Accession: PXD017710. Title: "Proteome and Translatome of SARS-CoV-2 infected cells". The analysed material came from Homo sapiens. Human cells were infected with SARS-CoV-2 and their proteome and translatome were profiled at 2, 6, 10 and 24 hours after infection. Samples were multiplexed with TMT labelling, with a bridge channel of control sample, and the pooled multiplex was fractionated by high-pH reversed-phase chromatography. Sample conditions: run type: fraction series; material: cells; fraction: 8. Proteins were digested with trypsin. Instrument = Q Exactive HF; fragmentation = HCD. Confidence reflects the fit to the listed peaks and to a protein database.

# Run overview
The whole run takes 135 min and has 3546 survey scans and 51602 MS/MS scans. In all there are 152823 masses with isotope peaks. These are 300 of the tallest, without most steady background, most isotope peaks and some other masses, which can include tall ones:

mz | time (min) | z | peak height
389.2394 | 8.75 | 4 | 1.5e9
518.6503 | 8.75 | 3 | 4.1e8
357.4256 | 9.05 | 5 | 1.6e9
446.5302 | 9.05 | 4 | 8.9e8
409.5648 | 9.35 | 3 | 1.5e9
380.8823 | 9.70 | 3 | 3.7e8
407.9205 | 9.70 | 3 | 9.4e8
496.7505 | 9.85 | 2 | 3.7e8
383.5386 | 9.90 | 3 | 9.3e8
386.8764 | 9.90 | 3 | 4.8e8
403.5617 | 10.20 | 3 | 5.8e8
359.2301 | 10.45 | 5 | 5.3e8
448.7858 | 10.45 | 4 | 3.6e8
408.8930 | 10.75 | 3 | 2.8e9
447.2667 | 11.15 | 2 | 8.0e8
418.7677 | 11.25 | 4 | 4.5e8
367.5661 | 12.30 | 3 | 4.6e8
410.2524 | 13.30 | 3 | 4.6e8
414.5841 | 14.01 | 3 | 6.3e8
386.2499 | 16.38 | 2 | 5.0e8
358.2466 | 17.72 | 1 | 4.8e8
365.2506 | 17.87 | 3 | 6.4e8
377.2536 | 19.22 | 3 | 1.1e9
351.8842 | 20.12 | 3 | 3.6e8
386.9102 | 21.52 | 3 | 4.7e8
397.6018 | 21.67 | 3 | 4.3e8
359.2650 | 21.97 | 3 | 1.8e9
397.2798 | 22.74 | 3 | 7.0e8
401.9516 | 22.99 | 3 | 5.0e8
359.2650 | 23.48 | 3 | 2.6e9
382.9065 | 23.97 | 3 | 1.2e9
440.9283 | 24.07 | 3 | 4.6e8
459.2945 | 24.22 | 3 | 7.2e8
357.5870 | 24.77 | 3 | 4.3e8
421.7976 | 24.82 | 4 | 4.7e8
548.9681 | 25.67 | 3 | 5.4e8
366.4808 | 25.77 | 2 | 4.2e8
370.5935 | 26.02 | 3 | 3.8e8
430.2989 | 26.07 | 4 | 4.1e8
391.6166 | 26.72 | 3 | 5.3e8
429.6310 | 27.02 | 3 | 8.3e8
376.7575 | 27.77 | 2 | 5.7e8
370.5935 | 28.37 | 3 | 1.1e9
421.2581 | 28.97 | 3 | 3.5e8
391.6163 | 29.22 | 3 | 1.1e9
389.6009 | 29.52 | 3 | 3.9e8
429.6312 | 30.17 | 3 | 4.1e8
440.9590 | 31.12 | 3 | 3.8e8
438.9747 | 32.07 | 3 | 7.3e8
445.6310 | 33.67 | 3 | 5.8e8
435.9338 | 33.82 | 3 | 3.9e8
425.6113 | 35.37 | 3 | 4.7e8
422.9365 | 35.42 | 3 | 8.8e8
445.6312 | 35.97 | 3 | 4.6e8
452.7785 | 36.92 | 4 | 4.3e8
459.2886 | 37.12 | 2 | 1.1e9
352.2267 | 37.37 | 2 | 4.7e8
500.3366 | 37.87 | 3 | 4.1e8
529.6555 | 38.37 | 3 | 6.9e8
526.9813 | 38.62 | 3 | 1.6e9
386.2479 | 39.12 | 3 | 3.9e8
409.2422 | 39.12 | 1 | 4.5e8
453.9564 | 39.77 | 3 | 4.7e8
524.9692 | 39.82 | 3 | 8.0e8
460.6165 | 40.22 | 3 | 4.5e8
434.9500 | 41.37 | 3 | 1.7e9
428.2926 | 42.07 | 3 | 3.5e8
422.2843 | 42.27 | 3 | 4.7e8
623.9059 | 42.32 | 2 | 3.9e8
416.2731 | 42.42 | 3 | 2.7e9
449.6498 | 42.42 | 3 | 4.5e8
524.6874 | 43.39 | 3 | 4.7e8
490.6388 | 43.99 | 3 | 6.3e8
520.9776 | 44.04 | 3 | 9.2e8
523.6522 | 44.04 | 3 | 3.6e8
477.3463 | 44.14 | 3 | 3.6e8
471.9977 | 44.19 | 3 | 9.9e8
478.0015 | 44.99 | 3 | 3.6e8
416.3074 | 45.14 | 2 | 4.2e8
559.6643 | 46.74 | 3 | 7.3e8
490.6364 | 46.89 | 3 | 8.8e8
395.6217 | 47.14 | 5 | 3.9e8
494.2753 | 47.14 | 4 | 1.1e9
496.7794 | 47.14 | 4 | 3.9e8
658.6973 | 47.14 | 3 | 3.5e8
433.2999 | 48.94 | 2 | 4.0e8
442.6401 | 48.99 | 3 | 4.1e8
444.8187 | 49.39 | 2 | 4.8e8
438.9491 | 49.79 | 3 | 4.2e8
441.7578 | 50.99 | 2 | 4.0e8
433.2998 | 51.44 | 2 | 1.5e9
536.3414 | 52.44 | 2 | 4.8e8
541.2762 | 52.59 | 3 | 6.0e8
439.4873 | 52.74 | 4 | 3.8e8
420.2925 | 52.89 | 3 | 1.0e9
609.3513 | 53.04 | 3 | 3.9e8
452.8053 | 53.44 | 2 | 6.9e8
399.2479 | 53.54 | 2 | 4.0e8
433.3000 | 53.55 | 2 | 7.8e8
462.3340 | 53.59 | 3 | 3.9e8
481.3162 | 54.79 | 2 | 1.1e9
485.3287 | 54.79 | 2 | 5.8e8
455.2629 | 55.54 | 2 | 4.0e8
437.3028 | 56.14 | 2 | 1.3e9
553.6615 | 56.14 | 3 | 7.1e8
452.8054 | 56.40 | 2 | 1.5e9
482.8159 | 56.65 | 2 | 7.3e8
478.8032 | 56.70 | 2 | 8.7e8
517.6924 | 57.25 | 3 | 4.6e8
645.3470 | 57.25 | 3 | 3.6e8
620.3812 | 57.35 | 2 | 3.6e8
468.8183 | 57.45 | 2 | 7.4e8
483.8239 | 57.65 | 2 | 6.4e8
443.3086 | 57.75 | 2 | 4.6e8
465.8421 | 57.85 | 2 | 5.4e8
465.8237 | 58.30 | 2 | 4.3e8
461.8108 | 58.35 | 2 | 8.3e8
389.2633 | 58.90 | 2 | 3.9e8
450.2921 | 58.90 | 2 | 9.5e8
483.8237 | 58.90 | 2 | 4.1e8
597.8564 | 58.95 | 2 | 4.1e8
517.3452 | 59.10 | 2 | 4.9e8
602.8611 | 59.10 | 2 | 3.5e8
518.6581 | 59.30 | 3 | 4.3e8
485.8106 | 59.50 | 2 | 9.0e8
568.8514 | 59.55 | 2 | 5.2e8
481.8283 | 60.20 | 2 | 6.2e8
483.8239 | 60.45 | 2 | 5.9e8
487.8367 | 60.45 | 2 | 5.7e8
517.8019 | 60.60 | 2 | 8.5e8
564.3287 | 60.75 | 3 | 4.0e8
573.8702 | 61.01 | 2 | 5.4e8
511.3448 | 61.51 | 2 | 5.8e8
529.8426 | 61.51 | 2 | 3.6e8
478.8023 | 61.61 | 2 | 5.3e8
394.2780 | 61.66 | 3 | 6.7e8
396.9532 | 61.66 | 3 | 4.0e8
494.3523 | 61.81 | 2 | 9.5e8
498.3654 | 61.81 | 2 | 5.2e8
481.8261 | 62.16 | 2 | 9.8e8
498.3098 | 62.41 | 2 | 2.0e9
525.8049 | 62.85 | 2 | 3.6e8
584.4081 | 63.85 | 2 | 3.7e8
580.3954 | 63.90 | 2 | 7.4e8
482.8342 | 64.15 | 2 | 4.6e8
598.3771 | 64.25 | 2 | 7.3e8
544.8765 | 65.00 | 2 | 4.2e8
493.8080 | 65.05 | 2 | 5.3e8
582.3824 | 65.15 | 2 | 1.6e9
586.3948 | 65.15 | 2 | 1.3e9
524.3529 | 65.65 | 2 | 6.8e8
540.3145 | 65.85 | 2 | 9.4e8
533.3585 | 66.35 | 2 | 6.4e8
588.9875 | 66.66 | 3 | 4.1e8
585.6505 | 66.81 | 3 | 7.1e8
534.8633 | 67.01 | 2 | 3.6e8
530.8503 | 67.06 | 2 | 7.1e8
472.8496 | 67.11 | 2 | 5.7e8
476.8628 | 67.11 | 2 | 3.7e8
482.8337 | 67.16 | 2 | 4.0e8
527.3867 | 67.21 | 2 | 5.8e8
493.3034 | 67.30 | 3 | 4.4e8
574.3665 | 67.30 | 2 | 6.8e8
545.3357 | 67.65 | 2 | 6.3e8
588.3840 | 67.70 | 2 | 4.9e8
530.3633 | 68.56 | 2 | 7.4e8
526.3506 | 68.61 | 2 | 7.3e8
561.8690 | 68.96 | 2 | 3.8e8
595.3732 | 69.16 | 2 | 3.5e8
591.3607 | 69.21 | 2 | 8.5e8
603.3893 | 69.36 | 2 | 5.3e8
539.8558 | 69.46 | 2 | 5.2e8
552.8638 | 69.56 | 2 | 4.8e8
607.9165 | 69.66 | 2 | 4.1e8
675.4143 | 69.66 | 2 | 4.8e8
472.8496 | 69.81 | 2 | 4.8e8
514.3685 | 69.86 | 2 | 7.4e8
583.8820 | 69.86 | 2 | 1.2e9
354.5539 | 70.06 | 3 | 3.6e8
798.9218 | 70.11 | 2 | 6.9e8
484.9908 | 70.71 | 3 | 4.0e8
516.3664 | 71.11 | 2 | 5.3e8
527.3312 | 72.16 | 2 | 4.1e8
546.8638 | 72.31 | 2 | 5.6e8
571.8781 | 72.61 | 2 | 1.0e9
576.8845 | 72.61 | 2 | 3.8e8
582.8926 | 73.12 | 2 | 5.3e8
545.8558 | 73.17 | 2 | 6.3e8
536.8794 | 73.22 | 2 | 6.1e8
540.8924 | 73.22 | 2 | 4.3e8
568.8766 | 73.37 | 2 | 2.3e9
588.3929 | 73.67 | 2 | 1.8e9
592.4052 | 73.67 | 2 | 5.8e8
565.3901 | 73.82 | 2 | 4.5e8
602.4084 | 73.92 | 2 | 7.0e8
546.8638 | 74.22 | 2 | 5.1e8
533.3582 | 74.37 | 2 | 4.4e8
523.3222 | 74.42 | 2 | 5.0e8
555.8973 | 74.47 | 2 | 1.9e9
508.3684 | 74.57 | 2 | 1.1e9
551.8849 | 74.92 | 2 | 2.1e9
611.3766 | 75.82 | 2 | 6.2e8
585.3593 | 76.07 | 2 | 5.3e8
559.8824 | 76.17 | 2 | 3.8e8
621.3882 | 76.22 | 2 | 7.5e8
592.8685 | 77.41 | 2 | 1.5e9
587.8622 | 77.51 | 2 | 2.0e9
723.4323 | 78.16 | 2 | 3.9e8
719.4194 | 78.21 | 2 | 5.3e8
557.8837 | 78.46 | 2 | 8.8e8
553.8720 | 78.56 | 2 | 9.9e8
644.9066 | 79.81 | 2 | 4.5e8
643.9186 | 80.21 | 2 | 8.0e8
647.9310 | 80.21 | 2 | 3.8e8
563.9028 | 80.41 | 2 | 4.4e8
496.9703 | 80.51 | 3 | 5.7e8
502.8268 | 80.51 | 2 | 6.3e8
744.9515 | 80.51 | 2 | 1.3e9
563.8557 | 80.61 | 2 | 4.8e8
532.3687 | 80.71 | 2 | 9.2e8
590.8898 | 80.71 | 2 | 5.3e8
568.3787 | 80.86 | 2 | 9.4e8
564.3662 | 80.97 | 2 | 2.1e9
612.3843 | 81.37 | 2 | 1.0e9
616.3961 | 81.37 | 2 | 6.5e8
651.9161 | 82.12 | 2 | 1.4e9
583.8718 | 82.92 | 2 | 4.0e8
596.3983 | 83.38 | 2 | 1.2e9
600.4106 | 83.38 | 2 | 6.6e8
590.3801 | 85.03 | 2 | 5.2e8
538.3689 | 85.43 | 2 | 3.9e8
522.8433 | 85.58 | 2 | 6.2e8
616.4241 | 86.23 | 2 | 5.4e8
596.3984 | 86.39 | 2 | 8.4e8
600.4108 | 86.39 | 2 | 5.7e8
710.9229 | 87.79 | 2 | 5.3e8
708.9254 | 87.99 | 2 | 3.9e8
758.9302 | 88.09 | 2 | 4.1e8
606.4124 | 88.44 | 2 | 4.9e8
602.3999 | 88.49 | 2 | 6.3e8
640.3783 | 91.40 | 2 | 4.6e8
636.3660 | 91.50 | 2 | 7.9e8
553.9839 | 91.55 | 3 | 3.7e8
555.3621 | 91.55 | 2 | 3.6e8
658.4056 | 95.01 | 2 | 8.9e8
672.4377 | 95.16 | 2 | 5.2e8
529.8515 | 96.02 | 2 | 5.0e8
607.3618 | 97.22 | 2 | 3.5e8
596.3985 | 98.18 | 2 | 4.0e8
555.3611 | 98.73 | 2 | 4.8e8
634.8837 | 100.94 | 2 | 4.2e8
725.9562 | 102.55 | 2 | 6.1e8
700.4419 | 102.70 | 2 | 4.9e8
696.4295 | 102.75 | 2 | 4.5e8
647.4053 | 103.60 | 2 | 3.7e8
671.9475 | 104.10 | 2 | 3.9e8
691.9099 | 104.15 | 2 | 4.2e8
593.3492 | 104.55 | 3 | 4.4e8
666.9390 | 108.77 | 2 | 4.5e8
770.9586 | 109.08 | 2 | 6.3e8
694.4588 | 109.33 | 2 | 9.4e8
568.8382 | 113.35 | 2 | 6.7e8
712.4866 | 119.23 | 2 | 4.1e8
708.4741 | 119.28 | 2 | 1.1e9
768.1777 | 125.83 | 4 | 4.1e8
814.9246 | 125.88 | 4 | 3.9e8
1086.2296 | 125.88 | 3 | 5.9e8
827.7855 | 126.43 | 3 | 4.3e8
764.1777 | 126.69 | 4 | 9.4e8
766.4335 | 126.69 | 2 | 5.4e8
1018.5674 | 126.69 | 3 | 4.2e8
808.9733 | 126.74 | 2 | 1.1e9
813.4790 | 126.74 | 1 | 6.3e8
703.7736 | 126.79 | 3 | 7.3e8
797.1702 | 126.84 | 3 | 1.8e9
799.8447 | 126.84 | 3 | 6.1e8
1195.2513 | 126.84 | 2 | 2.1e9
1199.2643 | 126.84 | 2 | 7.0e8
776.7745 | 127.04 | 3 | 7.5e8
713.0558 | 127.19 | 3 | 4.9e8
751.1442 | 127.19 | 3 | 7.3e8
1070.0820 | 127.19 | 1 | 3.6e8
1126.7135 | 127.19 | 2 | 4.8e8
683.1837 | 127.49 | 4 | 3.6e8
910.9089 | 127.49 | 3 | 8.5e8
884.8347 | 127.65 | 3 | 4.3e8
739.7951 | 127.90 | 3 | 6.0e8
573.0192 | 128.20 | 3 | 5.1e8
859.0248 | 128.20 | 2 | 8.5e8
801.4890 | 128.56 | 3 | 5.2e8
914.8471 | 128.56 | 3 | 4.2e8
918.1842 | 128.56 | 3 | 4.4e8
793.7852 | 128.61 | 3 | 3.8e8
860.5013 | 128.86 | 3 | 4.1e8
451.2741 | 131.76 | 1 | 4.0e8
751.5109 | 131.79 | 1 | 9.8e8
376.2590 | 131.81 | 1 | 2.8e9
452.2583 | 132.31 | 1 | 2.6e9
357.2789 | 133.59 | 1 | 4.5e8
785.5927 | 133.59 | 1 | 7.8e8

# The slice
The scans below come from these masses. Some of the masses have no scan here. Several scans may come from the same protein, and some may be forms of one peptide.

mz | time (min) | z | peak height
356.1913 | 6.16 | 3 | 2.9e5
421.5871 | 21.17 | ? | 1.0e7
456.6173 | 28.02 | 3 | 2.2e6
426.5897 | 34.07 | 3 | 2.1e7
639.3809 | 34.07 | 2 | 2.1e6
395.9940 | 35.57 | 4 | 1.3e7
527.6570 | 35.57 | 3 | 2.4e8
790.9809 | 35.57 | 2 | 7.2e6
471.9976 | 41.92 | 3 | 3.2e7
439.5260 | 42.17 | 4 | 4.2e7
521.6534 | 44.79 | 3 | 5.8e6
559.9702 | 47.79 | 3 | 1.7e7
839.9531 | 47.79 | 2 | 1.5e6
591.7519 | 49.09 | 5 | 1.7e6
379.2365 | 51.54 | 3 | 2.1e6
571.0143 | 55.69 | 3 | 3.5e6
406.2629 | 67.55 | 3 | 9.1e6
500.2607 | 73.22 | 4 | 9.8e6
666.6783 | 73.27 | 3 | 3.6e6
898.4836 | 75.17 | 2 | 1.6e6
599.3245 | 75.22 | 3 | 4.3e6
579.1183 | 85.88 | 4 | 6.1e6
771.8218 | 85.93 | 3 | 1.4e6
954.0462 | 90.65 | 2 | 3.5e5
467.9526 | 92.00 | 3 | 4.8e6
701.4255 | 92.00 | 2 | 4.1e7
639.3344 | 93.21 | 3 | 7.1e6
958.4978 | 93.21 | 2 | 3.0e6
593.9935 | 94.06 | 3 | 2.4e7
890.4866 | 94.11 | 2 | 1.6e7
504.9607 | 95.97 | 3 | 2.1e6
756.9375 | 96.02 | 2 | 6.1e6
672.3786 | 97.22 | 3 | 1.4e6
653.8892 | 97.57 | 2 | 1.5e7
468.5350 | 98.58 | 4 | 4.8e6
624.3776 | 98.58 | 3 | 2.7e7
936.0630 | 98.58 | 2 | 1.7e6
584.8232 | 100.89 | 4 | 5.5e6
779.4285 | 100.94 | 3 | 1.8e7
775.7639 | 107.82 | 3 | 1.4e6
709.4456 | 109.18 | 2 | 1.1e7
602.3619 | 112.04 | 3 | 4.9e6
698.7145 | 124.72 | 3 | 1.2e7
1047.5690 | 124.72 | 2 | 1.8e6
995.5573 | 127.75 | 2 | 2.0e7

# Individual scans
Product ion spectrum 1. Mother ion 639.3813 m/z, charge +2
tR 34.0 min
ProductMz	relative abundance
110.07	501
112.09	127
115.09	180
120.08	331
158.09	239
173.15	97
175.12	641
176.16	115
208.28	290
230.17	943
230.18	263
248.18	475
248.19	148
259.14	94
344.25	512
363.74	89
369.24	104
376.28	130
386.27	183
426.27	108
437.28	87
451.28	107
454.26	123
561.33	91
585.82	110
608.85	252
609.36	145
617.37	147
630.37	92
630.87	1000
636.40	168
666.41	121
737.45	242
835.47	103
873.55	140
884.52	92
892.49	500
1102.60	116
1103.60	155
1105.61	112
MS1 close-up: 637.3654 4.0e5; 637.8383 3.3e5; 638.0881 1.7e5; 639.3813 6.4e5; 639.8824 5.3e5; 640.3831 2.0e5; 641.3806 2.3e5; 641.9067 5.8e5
Proposed peptide: [TMT6plex]-RGPLTFTTR 99%
Explained peaks: immonium R-NH3 112.09, immonium F 120.08, y1-NH3 158.09, y1 175.12, whole tag 230.17, y2-NH3 259.14, b1 386.27, b2-NH3 426.27, b6^2+ 451.28, parent-H2O^2+ 630.37, parent-NH3^2+ 630.87, b4-NH3 636.40, b5-NH3 737.45, y7 835.47, b6-NH3 884.52, y8 892.49

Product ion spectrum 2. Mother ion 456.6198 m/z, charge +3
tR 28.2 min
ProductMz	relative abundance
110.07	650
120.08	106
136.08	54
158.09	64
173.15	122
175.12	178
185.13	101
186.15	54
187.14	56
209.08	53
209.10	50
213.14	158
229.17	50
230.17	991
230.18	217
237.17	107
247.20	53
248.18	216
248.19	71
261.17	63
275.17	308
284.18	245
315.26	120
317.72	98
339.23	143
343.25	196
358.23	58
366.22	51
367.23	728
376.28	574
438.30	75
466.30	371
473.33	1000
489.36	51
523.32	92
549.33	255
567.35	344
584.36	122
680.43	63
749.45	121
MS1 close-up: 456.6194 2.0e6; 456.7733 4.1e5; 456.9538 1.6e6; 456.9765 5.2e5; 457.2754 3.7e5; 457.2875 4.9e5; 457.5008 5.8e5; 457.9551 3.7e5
Proposed peptide: [TMT6plex]-HVTLSQPK[TMT6plex] 99%
Explained peaks: immonium H 110.07, whole tag 230.17, y2^2+ 237.17, b3-H2O^2+ 275.17, b3^2+ 284.18, a1 339.23, b1 367.23, y1 376.28, a2 438.30, b2 466.30, y2 473.33, b3-H2O 549.33, b3 567.35, y3-NH3 584.36, b4 680.43, b5-H2O 749.45

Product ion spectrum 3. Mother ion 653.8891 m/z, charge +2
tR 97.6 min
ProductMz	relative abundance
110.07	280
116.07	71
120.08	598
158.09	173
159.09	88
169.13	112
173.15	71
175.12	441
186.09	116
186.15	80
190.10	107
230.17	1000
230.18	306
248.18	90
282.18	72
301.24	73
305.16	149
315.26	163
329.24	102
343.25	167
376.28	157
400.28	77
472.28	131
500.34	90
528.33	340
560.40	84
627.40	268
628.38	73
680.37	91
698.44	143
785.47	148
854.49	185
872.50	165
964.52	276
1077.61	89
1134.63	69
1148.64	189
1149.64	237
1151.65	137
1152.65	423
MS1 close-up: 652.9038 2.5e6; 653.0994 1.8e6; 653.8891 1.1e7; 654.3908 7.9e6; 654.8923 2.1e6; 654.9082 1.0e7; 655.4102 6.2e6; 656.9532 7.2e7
Proposed peptide: [TMT6plex]-LGQVASSLFR 99%
Explained peaks: immonium F 120.08, y1-NH3 158.09, y1 175.12, GQ internal 186.09, whole tag 230.17, y2-NH3 305.16, a1 315.26, b1 343.25, b2 400.28, a3 500.34, b3 528.33, b4 627.40, y6 680.37, b5 698.44, b6 785.47, b7-H2O 854.49, b7 872.50, y9 964.52

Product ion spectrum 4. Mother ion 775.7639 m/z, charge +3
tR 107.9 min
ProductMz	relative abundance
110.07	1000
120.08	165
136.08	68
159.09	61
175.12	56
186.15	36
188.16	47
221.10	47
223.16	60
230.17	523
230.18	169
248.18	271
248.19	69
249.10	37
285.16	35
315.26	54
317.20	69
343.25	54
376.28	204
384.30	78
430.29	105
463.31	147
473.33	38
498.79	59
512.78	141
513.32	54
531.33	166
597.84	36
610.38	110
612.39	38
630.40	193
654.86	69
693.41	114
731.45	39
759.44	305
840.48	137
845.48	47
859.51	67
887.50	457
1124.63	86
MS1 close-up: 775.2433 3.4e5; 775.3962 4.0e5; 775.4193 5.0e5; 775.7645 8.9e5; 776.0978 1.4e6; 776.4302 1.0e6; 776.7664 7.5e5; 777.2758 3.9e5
Proposed peptide: [TMT6plex]-SITVEQHIGNIFM[Oxidation]FSK[TMT6plex] 99%
Explained peaks: immonium H 110.07, immonium F 120.08, y2-H2O^2+ 223.16, whole tag 230.17, IGN internal 285.16, b1 317.20, y1 376.28, b2 430.29, y2 463.31, b7^2+ 512.78, b3-H2O 513.32, b3 531.33, b9^2+ 597.84, y3 610.38, b4-H2O 612.39, b4 630.40, b10^2+ 654.86, y4-CH4SO 693.41, a5 731.45, b5 759.44, y5-CH4SO 840.48, a6 859.51, b6 887.50, y8-CH4SO 1124.63

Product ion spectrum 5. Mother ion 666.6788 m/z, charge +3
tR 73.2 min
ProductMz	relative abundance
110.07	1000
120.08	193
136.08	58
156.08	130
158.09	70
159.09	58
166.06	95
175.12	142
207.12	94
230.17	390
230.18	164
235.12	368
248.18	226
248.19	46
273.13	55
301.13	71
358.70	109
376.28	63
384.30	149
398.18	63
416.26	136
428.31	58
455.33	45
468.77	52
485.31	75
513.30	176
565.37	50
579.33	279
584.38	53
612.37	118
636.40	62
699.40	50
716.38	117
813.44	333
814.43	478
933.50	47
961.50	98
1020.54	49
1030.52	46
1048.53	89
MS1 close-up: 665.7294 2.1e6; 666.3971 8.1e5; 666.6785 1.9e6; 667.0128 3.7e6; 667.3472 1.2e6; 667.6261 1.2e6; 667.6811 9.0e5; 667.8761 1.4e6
Proposed peptide: [TMT6plex]-PWVSDFSHPHYLAGR 99%
Explained peaks: immonium H 110.07, immonium F 120.08, immonium Y 136.08, y1-NH3 158.09, immonium W 159.09, y1 175.12, HP-CO internal 207.12, whole tag 230.17, HP internal 235.12, HY-CO internal 273.13, HY internal 301.13, y6^2+ 358.70, PHY internal 398.18, y4 416.26, a2 485.31, b2 513.30, y5 579.33, a3 584.38, b3 612.37, b4 699.40, y6 716.38, y7 813.44, b5 814.43, a6 933.50, b6 961.50, a7 1020.54, b7-H2O 1030.52, b7 1048.53

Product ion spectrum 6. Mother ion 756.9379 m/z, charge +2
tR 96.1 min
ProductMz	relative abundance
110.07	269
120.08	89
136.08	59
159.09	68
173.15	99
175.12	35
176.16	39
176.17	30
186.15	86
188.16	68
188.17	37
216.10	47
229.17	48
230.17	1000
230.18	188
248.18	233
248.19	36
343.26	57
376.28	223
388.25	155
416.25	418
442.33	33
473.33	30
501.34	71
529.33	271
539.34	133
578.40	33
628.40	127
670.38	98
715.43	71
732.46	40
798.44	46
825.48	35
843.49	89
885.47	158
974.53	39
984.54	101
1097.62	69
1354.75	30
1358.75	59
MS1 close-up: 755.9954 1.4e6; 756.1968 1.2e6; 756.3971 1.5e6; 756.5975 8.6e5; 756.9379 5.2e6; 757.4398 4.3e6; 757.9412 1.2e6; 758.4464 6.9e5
Proposed peptide: [TMT6plex]-WIVSQMYK[TMT6plex] 99%
Explained peaks: immonium Y 136.08, immonium W 159.09, SQ internal 216.10, whole tag 230.17, y1 376.28, a1 388.25, b1 416.25, a2 501.34, b2 529.33, y2 539.34, b3 628.40, y3 670.38, b4 715.43, y4 798.44, b5-H2O 825.48, b5 843.49, y5 885.47, b6 974.53, y6 984.54, y7 1097.62

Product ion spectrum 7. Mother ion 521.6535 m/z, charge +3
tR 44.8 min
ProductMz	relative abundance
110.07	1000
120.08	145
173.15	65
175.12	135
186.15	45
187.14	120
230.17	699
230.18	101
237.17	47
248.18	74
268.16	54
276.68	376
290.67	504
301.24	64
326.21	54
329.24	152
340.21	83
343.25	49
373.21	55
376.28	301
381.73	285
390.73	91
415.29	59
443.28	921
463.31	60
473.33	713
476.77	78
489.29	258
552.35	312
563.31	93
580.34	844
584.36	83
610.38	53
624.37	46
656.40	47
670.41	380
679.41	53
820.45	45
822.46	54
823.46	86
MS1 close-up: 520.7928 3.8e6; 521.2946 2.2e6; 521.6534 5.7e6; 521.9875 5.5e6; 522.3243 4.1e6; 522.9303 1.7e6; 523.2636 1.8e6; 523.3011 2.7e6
Relative to scan 2, this peptide measures about 195.10 Da heavier. Shared peaks include scan 2's y1, y2 and y2^2+.
Proposed peptide: [TMT6plex]-VNHVTLS[Dehydrated]QPK[TMT6plex] 90%
Explained peaks: immonium H 110.07, whole tag 230.17, y2^2+ 237.17, b3^2+ 290.67, a1 301.24, b1 329.24, b4^2+ 340.21, y1 376.28, b5-H2O^2+ 381.73, b5^2+ 390.73, a2 415.29, b2 443.28, y2 473.33, a3 552.35, b3-NH3 563.31, b3 580.34, y3-NH3 584.36, y4 670.41, b4 679.41

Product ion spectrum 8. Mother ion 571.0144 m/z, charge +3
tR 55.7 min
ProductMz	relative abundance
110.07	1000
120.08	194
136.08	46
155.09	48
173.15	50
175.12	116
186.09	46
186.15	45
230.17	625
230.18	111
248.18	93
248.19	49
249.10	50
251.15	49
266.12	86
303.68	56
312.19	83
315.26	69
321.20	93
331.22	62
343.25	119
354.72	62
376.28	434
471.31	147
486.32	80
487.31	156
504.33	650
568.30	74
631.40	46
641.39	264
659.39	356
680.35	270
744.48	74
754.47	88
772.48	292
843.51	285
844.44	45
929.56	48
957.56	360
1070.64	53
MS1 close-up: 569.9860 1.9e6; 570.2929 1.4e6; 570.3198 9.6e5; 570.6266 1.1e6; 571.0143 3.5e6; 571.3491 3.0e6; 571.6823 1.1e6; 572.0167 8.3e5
Proposed peptide: [TMT6plex]-LQTSLANLHQK[TMT6plex] 99%
Explained peaks: immonium H 110.07, AN internal 186.09, whole tag 230.17, LH internal 251.15, HQ internal 266.12, a1 315.26, y3^2+ 321.20, b1 343.25, y1 376.28, b2 471.31, y2-H2O 486.32, y2-NH3 487.31, y2 504.33, a4 631.40, y3 641.39, b4 659.39, a5 744.48, b5 772.48, b6 843.51, a7 929.56, b7 957.56, b8 1070.64

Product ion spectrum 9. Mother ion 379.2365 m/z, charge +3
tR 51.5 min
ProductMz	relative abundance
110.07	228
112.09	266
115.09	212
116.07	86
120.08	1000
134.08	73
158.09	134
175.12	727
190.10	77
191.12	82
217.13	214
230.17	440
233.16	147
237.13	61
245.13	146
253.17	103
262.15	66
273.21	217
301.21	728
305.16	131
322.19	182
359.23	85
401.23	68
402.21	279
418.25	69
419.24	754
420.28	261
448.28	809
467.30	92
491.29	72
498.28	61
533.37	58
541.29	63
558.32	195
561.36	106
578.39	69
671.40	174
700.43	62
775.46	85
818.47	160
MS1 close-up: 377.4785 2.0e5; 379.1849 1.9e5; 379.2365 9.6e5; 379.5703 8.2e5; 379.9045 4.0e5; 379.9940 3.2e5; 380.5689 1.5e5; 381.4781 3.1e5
Proposed peptide: [TMT6plex]-AFIRPFR 99%
Explained peaks: immonium R-NH3 112.09, immonium F 120.08, y1-NH3 158.09, y1 175.12, PF-CO internal 217.13, whole tag 230.17, PF internal 245.13, a1 273.21, b1 301.21, y2-NH3 305.16, y2 322.19, b4^2+ 359.23, y3-H2O 401.23, y3-NH3 402.21, y6^2+ 418.25, y3 419.24, a2 420.28, b2 448.28, a3 533.37, y4-NH3 558.32, b3 561.36, y5-NH3 671.40, b4-NH3 700.43, y6-NH3 818.47

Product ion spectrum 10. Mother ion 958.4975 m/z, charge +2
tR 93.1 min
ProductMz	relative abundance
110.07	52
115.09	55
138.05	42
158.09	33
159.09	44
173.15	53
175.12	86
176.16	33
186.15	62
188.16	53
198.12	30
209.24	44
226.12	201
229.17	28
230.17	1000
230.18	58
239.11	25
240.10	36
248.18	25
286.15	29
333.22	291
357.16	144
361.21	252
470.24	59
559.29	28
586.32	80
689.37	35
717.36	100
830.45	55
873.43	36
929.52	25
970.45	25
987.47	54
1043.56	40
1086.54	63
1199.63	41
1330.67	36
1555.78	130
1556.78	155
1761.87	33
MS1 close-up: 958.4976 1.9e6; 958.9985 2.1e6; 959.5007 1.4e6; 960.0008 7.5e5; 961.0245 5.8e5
Proposed peptide: [TMT6plex]-MPQMIVNWQQQQR 99%
Explained peaks: y1-NH3 158.09, immonium W 159.09, y1 175.12, whole tag 230.17, y2-NH3 286.15, a1 333.22, PQM internal 357.16, b1 361.21, PQMI internal 470.24, y4 559.29, b3 586.32, a4 689.37, b4 717.36, b5 830.45, y6 873.43, b6 929.52, y7-NH3 970.45, y7 987.47, b7 1043.56, y8 1086.54, y9 1199.63, y10 1330.67, y12 1555.78, y12 iso1 1556.78

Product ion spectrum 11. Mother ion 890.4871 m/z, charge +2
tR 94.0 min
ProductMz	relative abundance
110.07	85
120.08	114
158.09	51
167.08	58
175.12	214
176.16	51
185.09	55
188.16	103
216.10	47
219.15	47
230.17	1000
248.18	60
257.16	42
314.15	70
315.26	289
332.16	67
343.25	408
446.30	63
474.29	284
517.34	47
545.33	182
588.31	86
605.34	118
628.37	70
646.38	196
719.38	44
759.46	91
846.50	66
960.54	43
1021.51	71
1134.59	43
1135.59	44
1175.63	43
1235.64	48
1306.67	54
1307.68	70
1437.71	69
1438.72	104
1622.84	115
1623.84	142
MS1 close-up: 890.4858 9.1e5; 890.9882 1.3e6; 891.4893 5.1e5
Proposed peptide: [TMT6plex]-LMATLSNTNPSFVR 99%
Explained peaks: immonium F 120.08, y1-NH3 158.09, PS-H2O internal 167.08, y1 175.12, PS internal 185.09, NT internal 216.10, whole tag 230.17, y2-NH3 257.16, PSF-H2O internal 314.15, a1 315.26, PSF internal 332.16, b1 343.25, a2 446.30, b2 474.29, a3 517.34, b3 545.33, y5-NH3 588.31, y5 605.34, b4-H2O 628.37, b4 646.38, y6 719.38, b5 759.46, b6 846.50, b7 960.54, y9 1021.51, y10 1134.59, y10 iso1 1135.59, b9 1175.63, y11 1235.64, y12 1306.67, y12 iso1 1307.68, y13 1437.71, y13 iso1 1438.72

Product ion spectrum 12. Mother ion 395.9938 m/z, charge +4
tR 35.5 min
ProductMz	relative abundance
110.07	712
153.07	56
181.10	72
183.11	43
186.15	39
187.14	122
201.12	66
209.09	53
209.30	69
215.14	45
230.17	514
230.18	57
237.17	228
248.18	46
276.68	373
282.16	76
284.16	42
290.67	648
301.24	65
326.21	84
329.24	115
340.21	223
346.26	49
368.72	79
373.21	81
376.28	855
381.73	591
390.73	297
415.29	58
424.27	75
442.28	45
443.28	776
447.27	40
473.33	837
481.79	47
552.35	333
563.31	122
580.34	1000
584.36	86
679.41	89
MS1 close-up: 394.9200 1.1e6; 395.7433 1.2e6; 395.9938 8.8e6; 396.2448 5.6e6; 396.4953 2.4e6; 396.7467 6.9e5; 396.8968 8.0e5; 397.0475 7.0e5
Against scan 7, the neutral mass is about 18.01 Da heavier. Shared peaks include scan 7's b3, b3^2+, b4, b4^2+, b5^2+, y1, y2 and y2^2+.
Proposed peptide: [TMT6plex]-VNHVTLSQPK[TMT6plex] 99%
Explained peaks: immonium H 110.07, VT-H2O internal 183.11, TL-CO internal 187.14, VT internal 201.12, TL internal 215.14, whole tag 230.17, y2^2+ 237.17, b3-NH3^2+ 282.16, b3^2+ 290.67, a1 301.24, b1 329.24, b4^2+ 340.21, y1 376.28, b5-H2O^2+ 381.73, b5^2+ 390.73, a2 415.29, b2 443.28, b6^2+ 447.27, y2 473.33, b7-H2O^2+ 481.79, a3 552.35, b3-NH3 563.31, b3 580.34, y3-NH3 584.36, b4 679.41

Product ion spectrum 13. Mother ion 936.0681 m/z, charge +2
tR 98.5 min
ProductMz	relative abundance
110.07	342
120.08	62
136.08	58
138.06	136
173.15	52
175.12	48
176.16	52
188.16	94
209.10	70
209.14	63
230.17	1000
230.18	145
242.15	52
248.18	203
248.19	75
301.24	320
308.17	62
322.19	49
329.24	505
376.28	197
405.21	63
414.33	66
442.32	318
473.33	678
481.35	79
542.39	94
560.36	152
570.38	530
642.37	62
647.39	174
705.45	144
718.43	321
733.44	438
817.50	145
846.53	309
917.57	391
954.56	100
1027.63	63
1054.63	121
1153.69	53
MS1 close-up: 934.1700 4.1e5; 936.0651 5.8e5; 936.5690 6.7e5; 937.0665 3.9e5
Proposed peptide: [TMT6plex]-VIQYLAHVASSPK[TMT6plex] 90%
Explained peaks: immonium H 110.07, immonium Y 136.08, AH internal 209.10, whole tag 230.17, IQ internal 242.15, a1 301.24, AHV internal 308.17, LAH internal 322.19, b1 329.24, y1 376.28, IQY internal 405.21, a2 414.33, b2 442.32, y2 473.33, a3 542.39, y3 560.36, b3 570.38, y10-H2O^2+ 642.37, y4 647.39, a4 705.45, y5 718.43, b4 733.44, y6 817.50, b5 846.53, b6 917.57, y7 954.56, b7 1054.63, b8 1153.69

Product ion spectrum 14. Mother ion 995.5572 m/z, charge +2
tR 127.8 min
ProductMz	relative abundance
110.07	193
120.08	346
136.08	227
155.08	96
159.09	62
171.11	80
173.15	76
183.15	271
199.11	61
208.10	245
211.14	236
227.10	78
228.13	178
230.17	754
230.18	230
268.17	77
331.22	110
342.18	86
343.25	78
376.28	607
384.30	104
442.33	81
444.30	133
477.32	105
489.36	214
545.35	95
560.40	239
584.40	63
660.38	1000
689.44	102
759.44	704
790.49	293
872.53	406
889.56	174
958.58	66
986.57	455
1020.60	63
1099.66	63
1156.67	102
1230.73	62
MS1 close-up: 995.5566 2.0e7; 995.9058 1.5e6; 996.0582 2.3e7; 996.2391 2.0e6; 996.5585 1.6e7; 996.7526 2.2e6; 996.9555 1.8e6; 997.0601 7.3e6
Proposed peptide: no peptide assigned

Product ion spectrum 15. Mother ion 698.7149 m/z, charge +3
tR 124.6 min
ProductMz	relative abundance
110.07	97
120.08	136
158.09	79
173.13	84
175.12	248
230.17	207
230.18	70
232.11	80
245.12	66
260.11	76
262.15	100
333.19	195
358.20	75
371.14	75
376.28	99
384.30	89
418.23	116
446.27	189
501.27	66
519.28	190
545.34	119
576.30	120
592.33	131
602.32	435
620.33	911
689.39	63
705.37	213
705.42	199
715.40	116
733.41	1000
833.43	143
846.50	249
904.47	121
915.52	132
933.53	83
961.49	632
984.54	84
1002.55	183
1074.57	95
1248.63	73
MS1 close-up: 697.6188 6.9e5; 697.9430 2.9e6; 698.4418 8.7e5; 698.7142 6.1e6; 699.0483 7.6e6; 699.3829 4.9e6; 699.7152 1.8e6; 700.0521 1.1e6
Proposed peptide: [TMT6plex]-GMTTLLSSLGAQC[Carbamidomethyl]VIASR 99%
Explained peaks: y1-NH3 158.09, y1 175.12, whole tag 230.17, C[Carbamidomethyl]V-CO internal 232.11, y2-NH3 245.12, C[Carbamidomethyl]V internal 260.11, y2 262.15, y3 333.19, b2 418.23, y4 446.27, b3-H2O 501.27, b3 519.28, y5 545.34, a4 592.33, b4-H2O 602.32, b4 620.33, y6 705.37, a5 705.42, b5-H2O 715.40, b5 733.41, y7 833.43, b6 846.50, y8 904.47, b7-H2O 915.52, b7 933.53, y9 961.49, b8-H2O 1002.55, y10 1074.57, y12 1248.63

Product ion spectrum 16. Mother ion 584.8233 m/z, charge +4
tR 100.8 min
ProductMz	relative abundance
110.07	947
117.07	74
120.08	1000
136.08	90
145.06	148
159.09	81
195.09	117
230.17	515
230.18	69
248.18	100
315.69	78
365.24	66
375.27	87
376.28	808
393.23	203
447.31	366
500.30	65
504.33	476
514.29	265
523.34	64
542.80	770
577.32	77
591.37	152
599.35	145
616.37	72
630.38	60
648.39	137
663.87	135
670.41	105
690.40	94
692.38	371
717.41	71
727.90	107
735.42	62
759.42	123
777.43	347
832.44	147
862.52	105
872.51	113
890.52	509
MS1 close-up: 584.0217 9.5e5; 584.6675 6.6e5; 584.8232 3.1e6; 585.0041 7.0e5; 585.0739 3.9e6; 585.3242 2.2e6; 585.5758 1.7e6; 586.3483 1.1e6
Proposed peptide: [TMT6plex]-YPSLSLHGIEGAFSGSGAK[TMT6plex] 99%
Explained peaks: immonium H 110.07, SG-CO internal 117.07, immonium F 120.08, immonium Y 136.08, SG internal 145.06, HG internal 195.09, whole tag 230.17, y5-H2O^2+ 315.69, a1 365.24, y1 376.28, b1 393.23, y2 447.31, y3 504.33, b7^2+ 514.29, b8^2+ 542.80, b3 577.32, y4 591.37, b9^2+ 599.35, y5-H2O 630.38, y5 648.39, b10^2+ 663.87, b4 690.40, b11^2+ 692.38, y6-H2O 717.41, b12^2+ 727.90, y6 735.42, b5-H2O 759.42, b5 777.43, a6 862.52, b6-H2O 872.51, b6 890.52

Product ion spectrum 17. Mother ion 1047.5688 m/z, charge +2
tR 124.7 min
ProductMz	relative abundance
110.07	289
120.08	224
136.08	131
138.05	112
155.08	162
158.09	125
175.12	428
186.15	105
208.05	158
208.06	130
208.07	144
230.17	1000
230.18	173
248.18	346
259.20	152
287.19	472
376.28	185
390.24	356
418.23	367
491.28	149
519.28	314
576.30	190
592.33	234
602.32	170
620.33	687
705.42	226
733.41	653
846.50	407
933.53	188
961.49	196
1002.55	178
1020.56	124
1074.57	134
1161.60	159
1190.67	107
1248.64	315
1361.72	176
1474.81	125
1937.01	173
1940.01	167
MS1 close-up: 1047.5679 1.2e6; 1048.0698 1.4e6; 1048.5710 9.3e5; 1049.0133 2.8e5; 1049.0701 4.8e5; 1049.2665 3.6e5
The same neutral mass as scan 15, at another charge and at about the same time. Shared peaks include that scan's b4, b5, b6, b7, y1, y9, y10 and y12.
Proposed peptide: [TMT6plex]-GMTTLLSSLGAQC[Carbamidomethyl]VIASR 99%
Explained peaks: y1-NH3 158.09, y1 175.12, whole tag 230.17, a1 259.20, b1 287.19, a2 390.24, b2 418.23, a3 491.28, b3 519.28, a4 592.33, b4-H2O 602.32, b4 620.33, a5 705.42, b5 733.41, b6 846.50, b7 933.53, y9 961.49, b8-H2O 1002.55, b8 1020.56, y10 1074.57, y11 1161.60, b10 1190.67, y12 1248.64, y13 1361.72, y14 1474.81

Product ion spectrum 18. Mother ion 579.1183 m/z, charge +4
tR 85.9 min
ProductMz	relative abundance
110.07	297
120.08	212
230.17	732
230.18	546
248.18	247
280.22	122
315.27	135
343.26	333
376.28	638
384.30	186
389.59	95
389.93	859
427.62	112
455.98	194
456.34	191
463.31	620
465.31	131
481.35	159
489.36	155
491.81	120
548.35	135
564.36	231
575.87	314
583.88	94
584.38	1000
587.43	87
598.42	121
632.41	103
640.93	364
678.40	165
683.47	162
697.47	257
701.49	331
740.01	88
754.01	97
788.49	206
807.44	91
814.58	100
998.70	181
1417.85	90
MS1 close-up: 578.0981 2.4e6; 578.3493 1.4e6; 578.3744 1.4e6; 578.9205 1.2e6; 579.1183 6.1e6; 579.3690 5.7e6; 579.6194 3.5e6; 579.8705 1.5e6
Proposed peptide: [TMT6plex]-K[TMT6plex]PLRVDLILENTSK[TMT6plex] 99%
Explained peaks: whole tag 230.17, y1 376.28, b6^3+ 389.93, b7^3+ 427.62, y2 463.31, b8^3+ 465.31, y3 564.36, b6-NH3^2+ 575.87, b6^2+ 584.38, b1 587.43, b7-NH3^2+ 632.41, b7^2+ 640.93, y4 678.40, b8^2+ 697.47, b9^2+ 754.01, y5 807.44

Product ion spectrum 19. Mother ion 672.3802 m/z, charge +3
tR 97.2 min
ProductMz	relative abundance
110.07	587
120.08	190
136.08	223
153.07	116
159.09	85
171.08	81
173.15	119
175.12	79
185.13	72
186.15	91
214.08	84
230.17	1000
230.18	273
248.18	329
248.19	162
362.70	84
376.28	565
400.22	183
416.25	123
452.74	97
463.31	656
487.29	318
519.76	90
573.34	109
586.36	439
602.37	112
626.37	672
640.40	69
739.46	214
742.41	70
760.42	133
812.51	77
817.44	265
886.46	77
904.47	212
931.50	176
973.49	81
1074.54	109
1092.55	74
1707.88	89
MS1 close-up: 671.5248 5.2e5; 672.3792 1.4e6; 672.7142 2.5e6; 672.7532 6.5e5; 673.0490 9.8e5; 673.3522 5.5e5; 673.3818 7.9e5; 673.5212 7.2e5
Proposed peptide: [TMT6plex]-WAVSSGSSTALLYSK[TMT6plex] 99%
Explained peaks: immonium Y 136.08, immonium W 159.09, AL internal 185.13, whole tag 230.17, y1 376.28, b1 416.25, y2 463.31, b2 487.29, b3 586.36, y3 626.37, y4 739.46, b5-H2O 742.41, b5 760.42, b6 817.44, b7-H2O 886.46, b7 904.47, b8-H2O 973.49, b9-H2O 1074.54, b9 1092.55

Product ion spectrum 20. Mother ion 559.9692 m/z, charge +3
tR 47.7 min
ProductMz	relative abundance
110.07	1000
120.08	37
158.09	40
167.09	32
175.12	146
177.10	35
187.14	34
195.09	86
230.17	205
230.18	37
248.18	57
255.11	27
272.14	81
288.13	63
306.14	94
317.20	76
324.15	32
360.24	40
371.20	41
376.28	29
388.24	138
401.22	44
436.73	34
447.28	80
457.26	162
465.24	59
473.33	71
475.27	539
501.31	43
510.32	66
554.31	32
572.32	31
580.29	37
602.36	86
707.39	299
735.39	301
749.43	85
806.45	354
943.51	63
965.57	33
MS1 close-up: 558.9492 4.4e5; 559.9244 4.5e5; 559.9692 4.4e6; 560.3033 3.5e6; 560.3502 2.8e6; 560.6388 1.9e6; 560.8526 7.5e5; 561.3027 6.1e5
Proposed peptide: [TMT6plex]-SASPYHGFTIVNR 99%
Explained peaks: immonium H 110.07, immonium F 120.08, y1-NH3 158.09, HG-CO internal 167.09, y1 175.12, HG internal 195.09, whole tag 230.17, y2-NH3 272.14, GFT-H2O internal 288.13, GFT internal 306.14, b1 317.20, a2 360.24, y3-NH3 371.20, b2 388.24, b6^2+ 436.73, a3 447.28, b3-H2O 457.26, b7^2+ 465.24, b3 475.27, y4 501.31, b4-H2O 554.31, b4 572.32, b9-H2O^2+ 580.29, y5 602.36, a5 707.39, b5 735.39, y6 749.43, y7 806.45, y8 943.51

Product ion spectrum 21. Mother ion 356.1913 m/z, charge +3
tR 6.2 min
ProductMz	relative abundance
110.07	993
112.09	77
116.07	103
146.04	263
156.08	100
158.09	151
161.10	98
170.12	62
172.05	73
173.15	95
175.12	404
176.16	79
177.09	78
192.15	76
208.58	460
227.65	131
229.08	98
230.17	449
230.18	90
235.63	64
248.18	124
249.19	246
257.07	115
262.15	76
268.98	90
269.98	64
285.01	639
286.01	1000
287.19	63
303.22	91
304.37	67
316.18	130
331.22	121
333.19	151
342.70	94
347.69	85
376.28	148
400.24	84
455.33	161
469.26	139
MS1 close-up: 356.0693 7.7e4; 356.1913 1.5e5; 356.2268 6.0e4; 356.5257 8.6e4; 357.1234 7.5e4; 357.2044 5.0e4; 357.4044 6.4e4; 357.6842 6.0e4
Proposed peptide: no confident match

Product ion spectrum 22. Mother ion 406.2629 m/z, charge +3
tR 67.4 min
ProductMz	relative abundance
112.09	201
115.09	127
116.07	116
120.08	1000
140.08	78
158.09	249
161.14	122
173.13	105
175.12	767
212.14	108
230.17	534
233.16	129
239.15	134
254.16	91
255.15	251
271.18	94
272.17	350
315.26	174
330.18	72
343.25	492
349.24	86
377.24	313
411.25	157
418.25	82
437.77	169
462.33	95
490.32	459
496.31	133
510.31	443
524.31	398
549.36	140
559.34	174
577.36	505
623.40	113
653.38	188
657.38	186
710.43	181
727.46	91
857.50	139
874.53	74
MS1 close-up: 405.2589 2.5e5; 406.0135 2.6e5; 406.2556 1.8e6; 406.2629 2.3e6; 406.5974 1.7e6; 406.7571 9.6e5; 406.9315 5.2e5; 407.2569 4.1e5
Proposed peptide: [TMT6plex]-LFSIVRPR 99%
Explained peaks: immonium R-NH3 112.09, immonium F 120.08, y1-NH3 158.09, y1 175.12, whole tag 230.17, y2-H2O 254.16, y2-NH3 255.15, y2 272.17, a1 315.26, b1 343.25, y3-NH3 411.25, y7^2+ 437.77, a2 462.33, b2 490.32, y4-NH3 510.31, a3 549.36, b3-H2O 559.34, b3 577.36, y5-NH3 623.40, y6-NH3 710.43, y6 727.46, y7-NH3 857.50, y7 874.53

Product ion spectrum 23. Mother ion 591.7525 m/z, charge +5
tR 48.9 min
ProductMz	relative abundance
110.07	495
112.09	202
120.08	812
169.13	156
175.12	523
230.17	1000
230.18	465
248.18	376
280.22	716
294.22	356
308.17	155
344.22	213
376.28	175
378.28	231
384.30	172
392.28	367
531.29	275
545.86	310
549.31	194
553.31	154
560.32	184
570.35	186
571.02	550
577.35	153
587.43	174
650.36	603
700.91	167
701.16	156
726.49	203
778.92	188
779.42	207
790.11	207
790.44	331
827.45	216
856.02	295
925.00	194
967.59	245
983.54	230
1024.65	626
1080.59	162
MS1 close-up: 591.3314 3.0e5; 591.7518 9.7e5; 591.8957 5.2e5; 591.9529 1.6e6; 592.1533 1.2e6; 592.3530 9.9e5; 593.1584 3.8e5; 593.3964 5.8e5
Proposed peptide: [TMT6plex]-K[TMT6plex]PVPARPPPPTNFPPPRPPPPSR 90%
Explained peaks: immonium R-NH3 112.09, immonium F 120.08, y1 175.12, whole tag 230.17, b1^2+ 294.22, b3^2+ 392.28, b6-NH3^2+ 545.86, y10^2+ 549.31, y5 553.31, b12^3+ 571.02, b1 587.43, y6 650.36, y14^2+ 778.92, y14^2+ iso1 779.42, y22^3+ 790.11, y22^3+ iso1 790.44, y15^2+ 827.45, b12^2+ 856.02, y9-NH3 983.54, y10-NH3 1080.59

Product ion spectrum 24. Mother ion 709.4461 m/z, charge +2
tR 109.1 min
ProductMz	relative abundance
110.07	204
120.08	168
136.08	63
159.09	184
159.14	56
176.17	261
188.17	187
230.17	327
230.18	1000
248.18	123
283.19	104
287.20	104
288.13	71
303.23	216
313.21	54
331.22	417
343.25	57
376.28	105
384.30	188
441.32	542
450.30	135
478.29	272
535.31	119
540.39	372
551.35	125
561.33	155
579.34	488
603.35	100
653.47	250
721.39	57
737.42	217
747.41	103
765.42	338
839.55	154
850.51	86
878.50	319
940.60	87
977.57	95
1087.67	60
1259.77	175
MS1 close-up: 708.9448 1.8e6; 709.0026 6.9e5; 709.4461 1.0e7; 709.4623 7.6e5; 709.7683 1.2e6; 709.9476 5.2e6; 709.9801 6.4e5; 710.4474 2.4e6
Proposed peptide: no confident match

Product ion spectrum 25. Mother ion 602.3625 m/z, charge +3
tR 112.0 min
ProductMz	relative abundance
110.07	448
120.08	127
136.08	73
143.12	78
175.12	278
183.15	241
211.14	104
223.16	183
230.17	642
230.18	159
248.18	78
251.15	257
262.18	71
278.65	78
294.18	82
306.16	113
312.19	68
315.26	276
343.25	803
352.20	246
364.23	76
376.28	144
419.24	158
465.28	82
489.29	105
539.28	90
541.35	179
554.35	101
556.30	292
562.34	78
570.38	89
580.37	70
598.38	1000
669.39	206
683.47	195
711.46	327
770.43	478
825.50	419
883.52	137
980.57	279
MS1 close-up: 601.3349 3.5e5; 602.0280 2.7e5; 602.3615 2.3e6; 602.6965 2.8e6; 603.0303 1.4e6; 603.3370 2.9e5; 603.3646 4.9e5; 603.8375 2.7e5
Proposed peptide: [TMT6plex]-LPTGINPLTLHIMR 99%
Explained peaks: immonium H 110.07, y1 175.12, PL-CO internal 183.15, PL internal 211.14, LH-CO internal 223.16, whole tag 230.17, LH internal 251.15, y4^2+ 278.65, PLT-H2O internal 294.18, y2 306.16, PLT internal 312.19, a1 315.26, b1 343.25, TLH internal 352.20, LHI internal 364.23, y3 419.24, LTLH internal 465.28, y4-NH3 539.28, b3 541.35, y4 556.30, PLTLH internal 562.34, a4 570.38, b4-H2O 580.37, b4 598.38, y5 669.39, a5 683.47, b5 711.46, y6 770.43, b6 825.50, y7 883.52, y8 980.57

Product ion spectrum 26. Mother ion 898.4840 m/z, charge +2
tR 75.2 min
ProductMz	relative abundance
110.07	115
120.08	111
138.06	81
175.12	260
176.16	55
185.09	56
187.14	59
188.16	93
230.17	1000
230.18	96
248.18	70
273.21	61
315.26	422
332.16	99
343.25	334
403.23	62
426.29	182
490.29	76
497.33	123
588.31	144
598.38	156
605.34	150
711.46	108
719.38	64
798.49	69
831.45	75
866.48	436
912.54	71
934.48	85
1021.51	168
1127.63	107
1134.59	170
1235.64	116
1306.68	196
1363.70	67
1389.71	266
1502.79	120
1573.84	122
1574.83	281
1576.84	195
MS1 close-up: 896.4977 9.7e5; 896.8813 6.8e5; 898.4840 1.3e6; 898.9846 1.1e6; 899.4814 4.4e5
Compared with scan 11, the neutral mass is about 15.99 Da heavier. Recurring here: scan 11's b1, y1, y5, y6, y9, y10, y11 and y12. Moved by the same mass: scan 11's b2 to 490.29.
Proposed peptide: [TMT6plex]-LM[Oxidation]ATLSNTNPSFVR 99%
Explained peaks: immonium F 120.08, y1 175.12, whole tag 230.17, a1 315.26, PSF internal 332.16, b1 343.25, b2-CH4SO 426.29, b2 490.29, b3-CH4SO 497.33, y5-NH3 588.31, b4-CH4SO 598.38, y5 605.34, b5-CH4SO 711.46, y6 719.38, b6-CH4SO 798.49, parent-CH4SO^2+ 866.48, b7-CH4SO 912.54, y8 934.48, y9 1021.51, b9-CH4SO 1127.63, y10 1134.59, y11 1235.64, y12 1306.68, y13-CH4SO 1389.71

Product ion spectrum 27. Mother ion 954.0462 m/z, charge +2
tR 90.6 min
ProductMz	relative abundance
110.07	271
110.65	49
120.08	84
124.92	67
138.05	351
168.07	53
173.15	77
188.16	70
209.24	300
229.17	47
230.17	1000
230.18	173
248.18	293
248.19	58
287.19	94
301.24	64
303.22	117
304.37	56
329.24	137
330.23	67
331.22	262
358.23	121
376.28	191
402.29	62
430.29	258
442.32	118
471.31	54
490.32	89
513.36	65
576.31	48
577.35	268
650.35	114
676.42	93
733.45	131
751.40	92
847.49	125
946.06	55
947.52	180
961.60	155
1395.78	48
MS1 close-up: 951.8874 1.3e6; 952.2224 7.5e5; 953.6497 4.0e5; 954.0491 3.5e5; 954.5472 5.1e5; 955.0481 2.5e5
Proposed peptide: [TMT6plex]-TVFVGNLPVTC[Carbamidomethyl]NK[TMT6plex] 99%
Explained peaks: immonium F 120.08, whole tag 230.17, a1 303.22, b1 331.22, y1 376.28, a2 402.29, b2 430.29, y2 490.32, b3 577.35, y3 650.35, b4 676.42, b5 733.45, y4 751.40, b6 847.49, y6 947.52

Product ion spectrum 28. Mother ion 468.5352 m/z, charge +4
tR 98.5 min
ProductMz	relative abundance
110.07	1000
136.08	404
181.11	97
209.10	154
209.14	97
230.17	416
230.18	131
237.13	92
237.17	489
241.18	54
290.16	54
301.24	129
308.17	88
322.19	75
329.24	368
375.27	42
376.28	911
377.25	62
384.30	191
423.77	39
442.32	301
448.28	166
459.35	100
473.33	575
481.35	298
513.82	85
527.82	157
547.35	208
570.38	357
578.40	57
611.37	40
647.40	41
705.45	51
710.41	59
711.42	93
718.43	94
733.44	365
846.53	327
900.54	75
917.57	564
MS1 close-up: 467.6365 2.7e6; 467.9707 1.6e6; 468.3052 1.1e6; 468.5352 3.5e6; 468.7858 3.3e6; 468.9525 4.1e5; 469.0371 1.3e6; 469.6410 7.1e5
Same neutral mass as scan 13, in a different charge state and at about the same time. Shared peaks include that scan's b3, b4, b5, b6, y1, y2, y4 and y5.
Proposed peptide: [TMT6plex]-VIQYLAHVASSPK[TMT6plex] 99%
Explained peaks: immonium H 110.07, immonium Y 136.08, AH-CO internal 181.11, AH internal 209.10, HV-CO internal 209.14, whole tag 230.17, HV internal 237.13, y2^2+ 237.17, a1 301.24, AHV internal 308.17, LAH internal 322.19, b1 329.24, y1 376.28, b2 442.32, y2 473.33, b7^2+ 527.82, b3 570.38, y4 647.40, a4 705.45, y5 718.43, b4 733.44, b5 846.53, b6-NH3 900.54, b6 917.57

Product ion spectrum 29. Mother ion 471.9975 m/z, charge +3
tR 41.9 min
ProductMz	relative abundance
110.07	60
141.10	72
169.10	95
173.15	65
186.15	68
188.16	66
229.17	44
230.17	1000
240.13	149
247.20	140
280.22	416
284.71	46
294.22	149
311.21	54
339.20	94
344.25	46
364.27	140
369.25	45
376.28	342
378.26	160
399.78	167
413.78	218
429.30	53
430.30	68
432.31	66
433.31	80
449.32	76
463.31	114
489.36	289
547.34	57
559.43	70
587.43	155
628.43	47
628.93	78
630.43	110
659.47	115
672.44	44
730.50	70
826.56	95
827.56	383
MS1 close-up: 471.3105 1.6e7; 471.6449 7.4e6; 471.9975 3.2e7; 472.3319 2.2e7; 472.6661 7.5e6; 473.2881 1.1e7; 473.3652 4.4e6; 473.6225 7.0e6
Proposed peptide: [TMT6plex]-K[TMT6plex]PAAVLK[TMT6plex] 99%
Explained peaks: whole tag 230.17, PAA internal 240.13, b1^2+ 294.22, PAAV internal 339.20, y1 376.28, b3^2+ 378.26, b4^2+ 413.78, b5^2+ 463.31, y2 489.36, a1 559.43, b1 587.43, y4 659.47, y5 730.50, b4 826.56, y6 827.56

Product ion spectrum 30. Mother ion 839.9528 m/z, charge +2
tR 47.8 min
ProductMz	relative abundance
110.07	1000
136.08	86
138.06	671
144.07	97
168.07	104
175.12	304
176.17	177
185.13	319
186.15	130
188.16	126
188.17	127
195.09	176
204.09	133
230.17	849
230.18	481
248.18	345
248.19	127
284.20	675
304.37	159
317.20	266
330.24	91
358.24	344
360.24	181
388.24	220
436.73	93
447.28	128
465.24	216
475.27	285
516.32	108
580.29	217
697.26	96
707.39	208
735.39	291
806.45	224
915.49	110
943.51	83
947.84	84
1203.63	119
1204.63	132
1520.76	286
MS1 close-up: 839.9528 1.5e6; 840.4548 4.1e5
Proposed peptide: [TMT6plex]-SASPYHGFTIVNR isolated at M+1 99%
Explained peaks: immonium H 110.07, immonium Y 136.08, y1 175.12, whole tag 230.17, b1 317.20, a2 360.24, b2 388.24, b6^2+ 436.73, a3 447.28, b7^2+ 465.24, b3 475.27, b9-H2O^2+ 580.29, a5 707.39, b5 735.39, y7 806.45, y8 943.51, y10 1203.63, y10 iso1 1204.63

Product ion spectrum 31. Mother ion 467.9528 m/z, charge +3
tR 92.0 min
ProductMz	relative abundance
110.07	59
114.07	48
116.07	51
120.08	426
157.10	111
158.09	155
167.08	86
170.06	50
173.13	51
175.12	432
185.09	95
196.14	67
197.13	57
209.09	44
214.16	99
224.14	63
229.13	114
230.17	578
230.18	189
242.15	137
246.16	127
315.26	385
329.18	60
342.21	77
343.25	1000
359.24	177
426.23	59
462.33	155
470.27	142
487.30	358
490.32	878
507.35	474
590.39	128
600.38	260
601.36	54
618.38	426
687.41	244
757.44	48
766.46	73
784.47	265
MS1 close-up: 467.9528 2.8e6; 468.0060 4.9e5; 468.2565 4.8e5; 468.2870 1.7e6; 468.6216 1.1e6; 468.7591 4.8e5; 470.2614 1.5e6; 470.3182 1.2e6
Proposed peptide: [TMT6plex]-LFQPSIQLAR 99%
Explained peaks: immonium F 120.08, PS-CO internal 157.10, y1-NH3 158.09, PS-H2O internal 167.08, y1 175.12, PS internal 185.09, IQ-CO internal 214.16, y2-NH3 229.13, whole tag 230.17, IQ internal 242.15, y2 246.16, a1 315.26, SIQ internal 329.18, y3-NH3 342.21, b1 343.25, y3 359.24, QPSI internal 426.23, a2 462.33, y4-NH3 470.27, y4 487.30, b2 490.32, a3 590.39, y5 600.38, b3-NH3 601.36, b3 618.38, y6 687.41, y7-H2O 766.46, y7 784.47

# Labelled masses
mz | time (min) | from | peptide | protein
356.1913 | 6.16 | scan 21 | unknown | -
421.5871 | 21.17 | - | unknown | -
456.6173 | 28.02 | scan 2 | [TMT6plex]-HVTLSQPK[TMT6plex] | B2M
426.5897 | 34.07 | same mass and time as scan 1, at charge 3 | [TMT6plex]-RGPLTFTTR | MYH14
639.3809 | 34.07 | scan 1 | [TMT6plex]-RGPLTFTTR | MYH14
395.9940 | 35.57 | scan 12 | [TMT6plex]-VNHVTLSQPK[TMT6plex] | B2M
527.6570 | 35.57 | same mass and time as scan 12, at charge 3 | [TMT6plex]-VNHVTLSQPK[TMT6plex] | B2M
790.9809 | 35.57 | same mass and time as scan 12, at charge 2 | [TMT6plex]-VNHVTLSQPK[TMT6plex] | B2M
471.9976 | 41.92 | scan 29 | [TMT6plex]-K[TMT6plex]PAAVLK[TMT6plex] | XRN2
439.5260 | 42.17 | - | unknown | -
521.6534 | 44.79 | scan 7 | [TMT6plex]-VNHVTLS[Dehydrated]QPK[TMT6plex] | B2M
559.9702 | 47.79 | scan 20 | [TMT6plex]-SASPYHGFTIVNR | DCP1A
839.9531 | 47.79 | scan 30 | [TMT6plex]-SASPYHGFTIVNR isolated at M+1 | DCP1A
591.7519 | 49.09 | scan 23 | [TMT6plex]-K[TMT6plex]PVPARPPPPTNFPPPRPPPPSR | WDR44
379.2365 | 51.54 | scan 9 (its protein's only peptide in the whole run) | [TMT6plex]-AFIRPFR | PEDS1 (rests on one peptide)
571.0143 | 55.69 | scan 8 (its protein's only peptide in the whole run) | [TMT6plex]-LQTSLANLHQK[TMT6plex] | EIF2AK4 (rests on one peptide)
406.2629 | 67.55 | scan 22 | [TMT6plex]-LFSIVRPR | XRN2
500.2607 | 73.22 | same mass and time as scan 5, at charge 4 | [TMT6plex]-PWVSDFSHPHYLAGR | CNDP2
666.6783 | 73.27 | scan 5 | [TMT6plex]-PWVSDFSHPHYLAGR | CNDP2
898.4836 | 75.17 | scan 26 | [TMT6plex]-LM[Oxidation]ATLSNTNPSFVR | MYH14
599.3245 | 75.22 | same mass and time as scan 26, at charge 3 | [TMT6plex]-LM[Oxidation]ATLSNTNPSFVR | MYH14
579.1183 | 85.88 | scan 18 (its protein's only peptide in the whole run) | [TMT6plex]-K[TMT6plex]PLRVDLILENTSK[TMT6plex] | NOP53 (rests on one peptide)
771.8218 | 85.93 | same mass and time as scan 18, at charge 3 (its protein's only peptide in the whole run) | [TMT6plex]-K[TMT6plex]PLRVDLILENTSK[TMT6plex] | NOP53 (rests on one peptide)
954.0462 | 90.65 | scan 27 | [TMT6plex]-TVFVGNLPVTC[Carbamidomethyl]NK[TMT6plex] | RBM34
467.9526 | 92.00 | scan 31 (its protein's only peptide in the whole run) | [TMT6plex]-LFQPSIQLAR | GGT1 (or a close relative) (rests on one peptide)
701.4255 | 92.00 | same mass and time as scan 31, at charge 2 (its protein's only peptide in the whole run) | [TMT6plex]-LFQPSIQLAR | GGT1 (or a close relative) (rests on one peptide)
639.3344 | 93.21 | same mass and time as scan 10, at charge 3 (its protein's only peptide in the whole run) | [TMT6plex]-MPQMIVNWQQQQR | GADD45GIP1 (rests on one peptide)
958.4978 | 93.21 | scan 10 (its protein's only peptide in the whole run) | [TMT6plex]-MPQMIVNWQQQQR | GADD45GIP1 (rests on one peptide)
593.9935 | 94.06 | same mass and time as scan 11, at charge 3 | [TMT6plex]-LMATLSNTNPSFVR | MYH14
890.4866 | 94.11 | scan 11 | [TMT6plex]-LMATLSNTNPSFVR | MYH14
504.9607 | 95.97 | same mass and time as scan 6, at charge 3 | [TMT6plex]-WIVSQMYK[TMT6plex] | GAPVD1
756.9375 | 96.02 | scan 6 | [TMT6plex]-WIVSQMYK[TMT6plex] | GAPVD1
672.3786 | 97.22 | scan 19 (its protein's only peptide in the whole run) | [TMT6plex]-WAVSSGSSTALLYSK[TMT6plex] | TRIM24 (rests on one peptide)
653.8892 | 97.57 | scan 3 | [TMT6plex]-LGQVASSLFR | RBM34
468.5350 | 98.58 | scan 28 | [TMT6plex]-VIQYLAHVASSPK[TMT6plex] | MYH14
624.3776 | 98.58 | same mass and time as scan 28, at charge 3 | [TMT6plex]-VIQYLAHVASSPK[TMT6plex] | MYH14
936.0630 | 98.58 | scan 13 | [TMT6plex]-VIQYLAHVASSPK[TMT6plex] | MYH14
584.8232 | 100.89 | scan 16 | [TMT6plex]-YPSLSLHGIEGAFSGSGAK[TMT6plex] | CNDP2
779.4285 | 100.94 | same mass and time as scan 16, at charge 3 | [TMT6plex]-YPSLSLHGIEGAFSGSGAK[TMT6plex] | CNDP2
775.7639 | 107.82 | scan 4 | [TMT6plex]-SITVEQHIGNIFM[Oxidation]FSK[TMT6plex] | TMX2
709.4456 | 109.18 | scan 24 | unknown | -
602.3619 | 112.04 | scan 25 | [TMT6plex]-LPTGINPLTLHIMR | WDR44
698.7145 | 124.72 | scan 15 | [TMT6plex]-GMTTLLSSLGAQC[Carbamidomethyl]VIASR | DECR1
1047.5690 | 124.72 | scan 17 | [TMT6plex]-GMTTLLSSLGAQC[Carbamidomethyl]VIASR | DECR1
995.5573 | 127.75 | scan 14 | unknown | -

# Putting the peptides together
- Scans 1, 11, 13, 26 and 28: 3 peptides of Myosin-14 (MYH14, Q7Z406). These scans cover residues 211-223, 681-694 and 1947-1955 of its 1995 residues.
- Scans 2, 7 and 12: 2 peptides of Beta-2-microglobulin (B2M, P61769). These scans cover residues 102-111 of its 119 residues.
- Scans 3 and 27: 2 peptides of RNA-binding protein 34 (RBM34, P42696). These scans cover residues 35-44 and 186-198 of its 430 residues.
- Scans 5 and 16: 2 peptides of Cytosolic non-specific dipeptidase (CNDP2, Q96KP4). These scans cover residues 311-329 and 384-398 of its 475 residues.
- Scans 22 and 29: 2 peptides of 5'-3' exoribonuclease 2 (XRN2, Q9H0D6). These scans cover residues 88-95 and 776-782 of its 950 residues.
- Scans 23 and 25: 2 peptides of WD repeat-containing protein 44 (WDR44, Q5JSH3). These scans cover residues 230-252 and 377-390 of its 913 residues.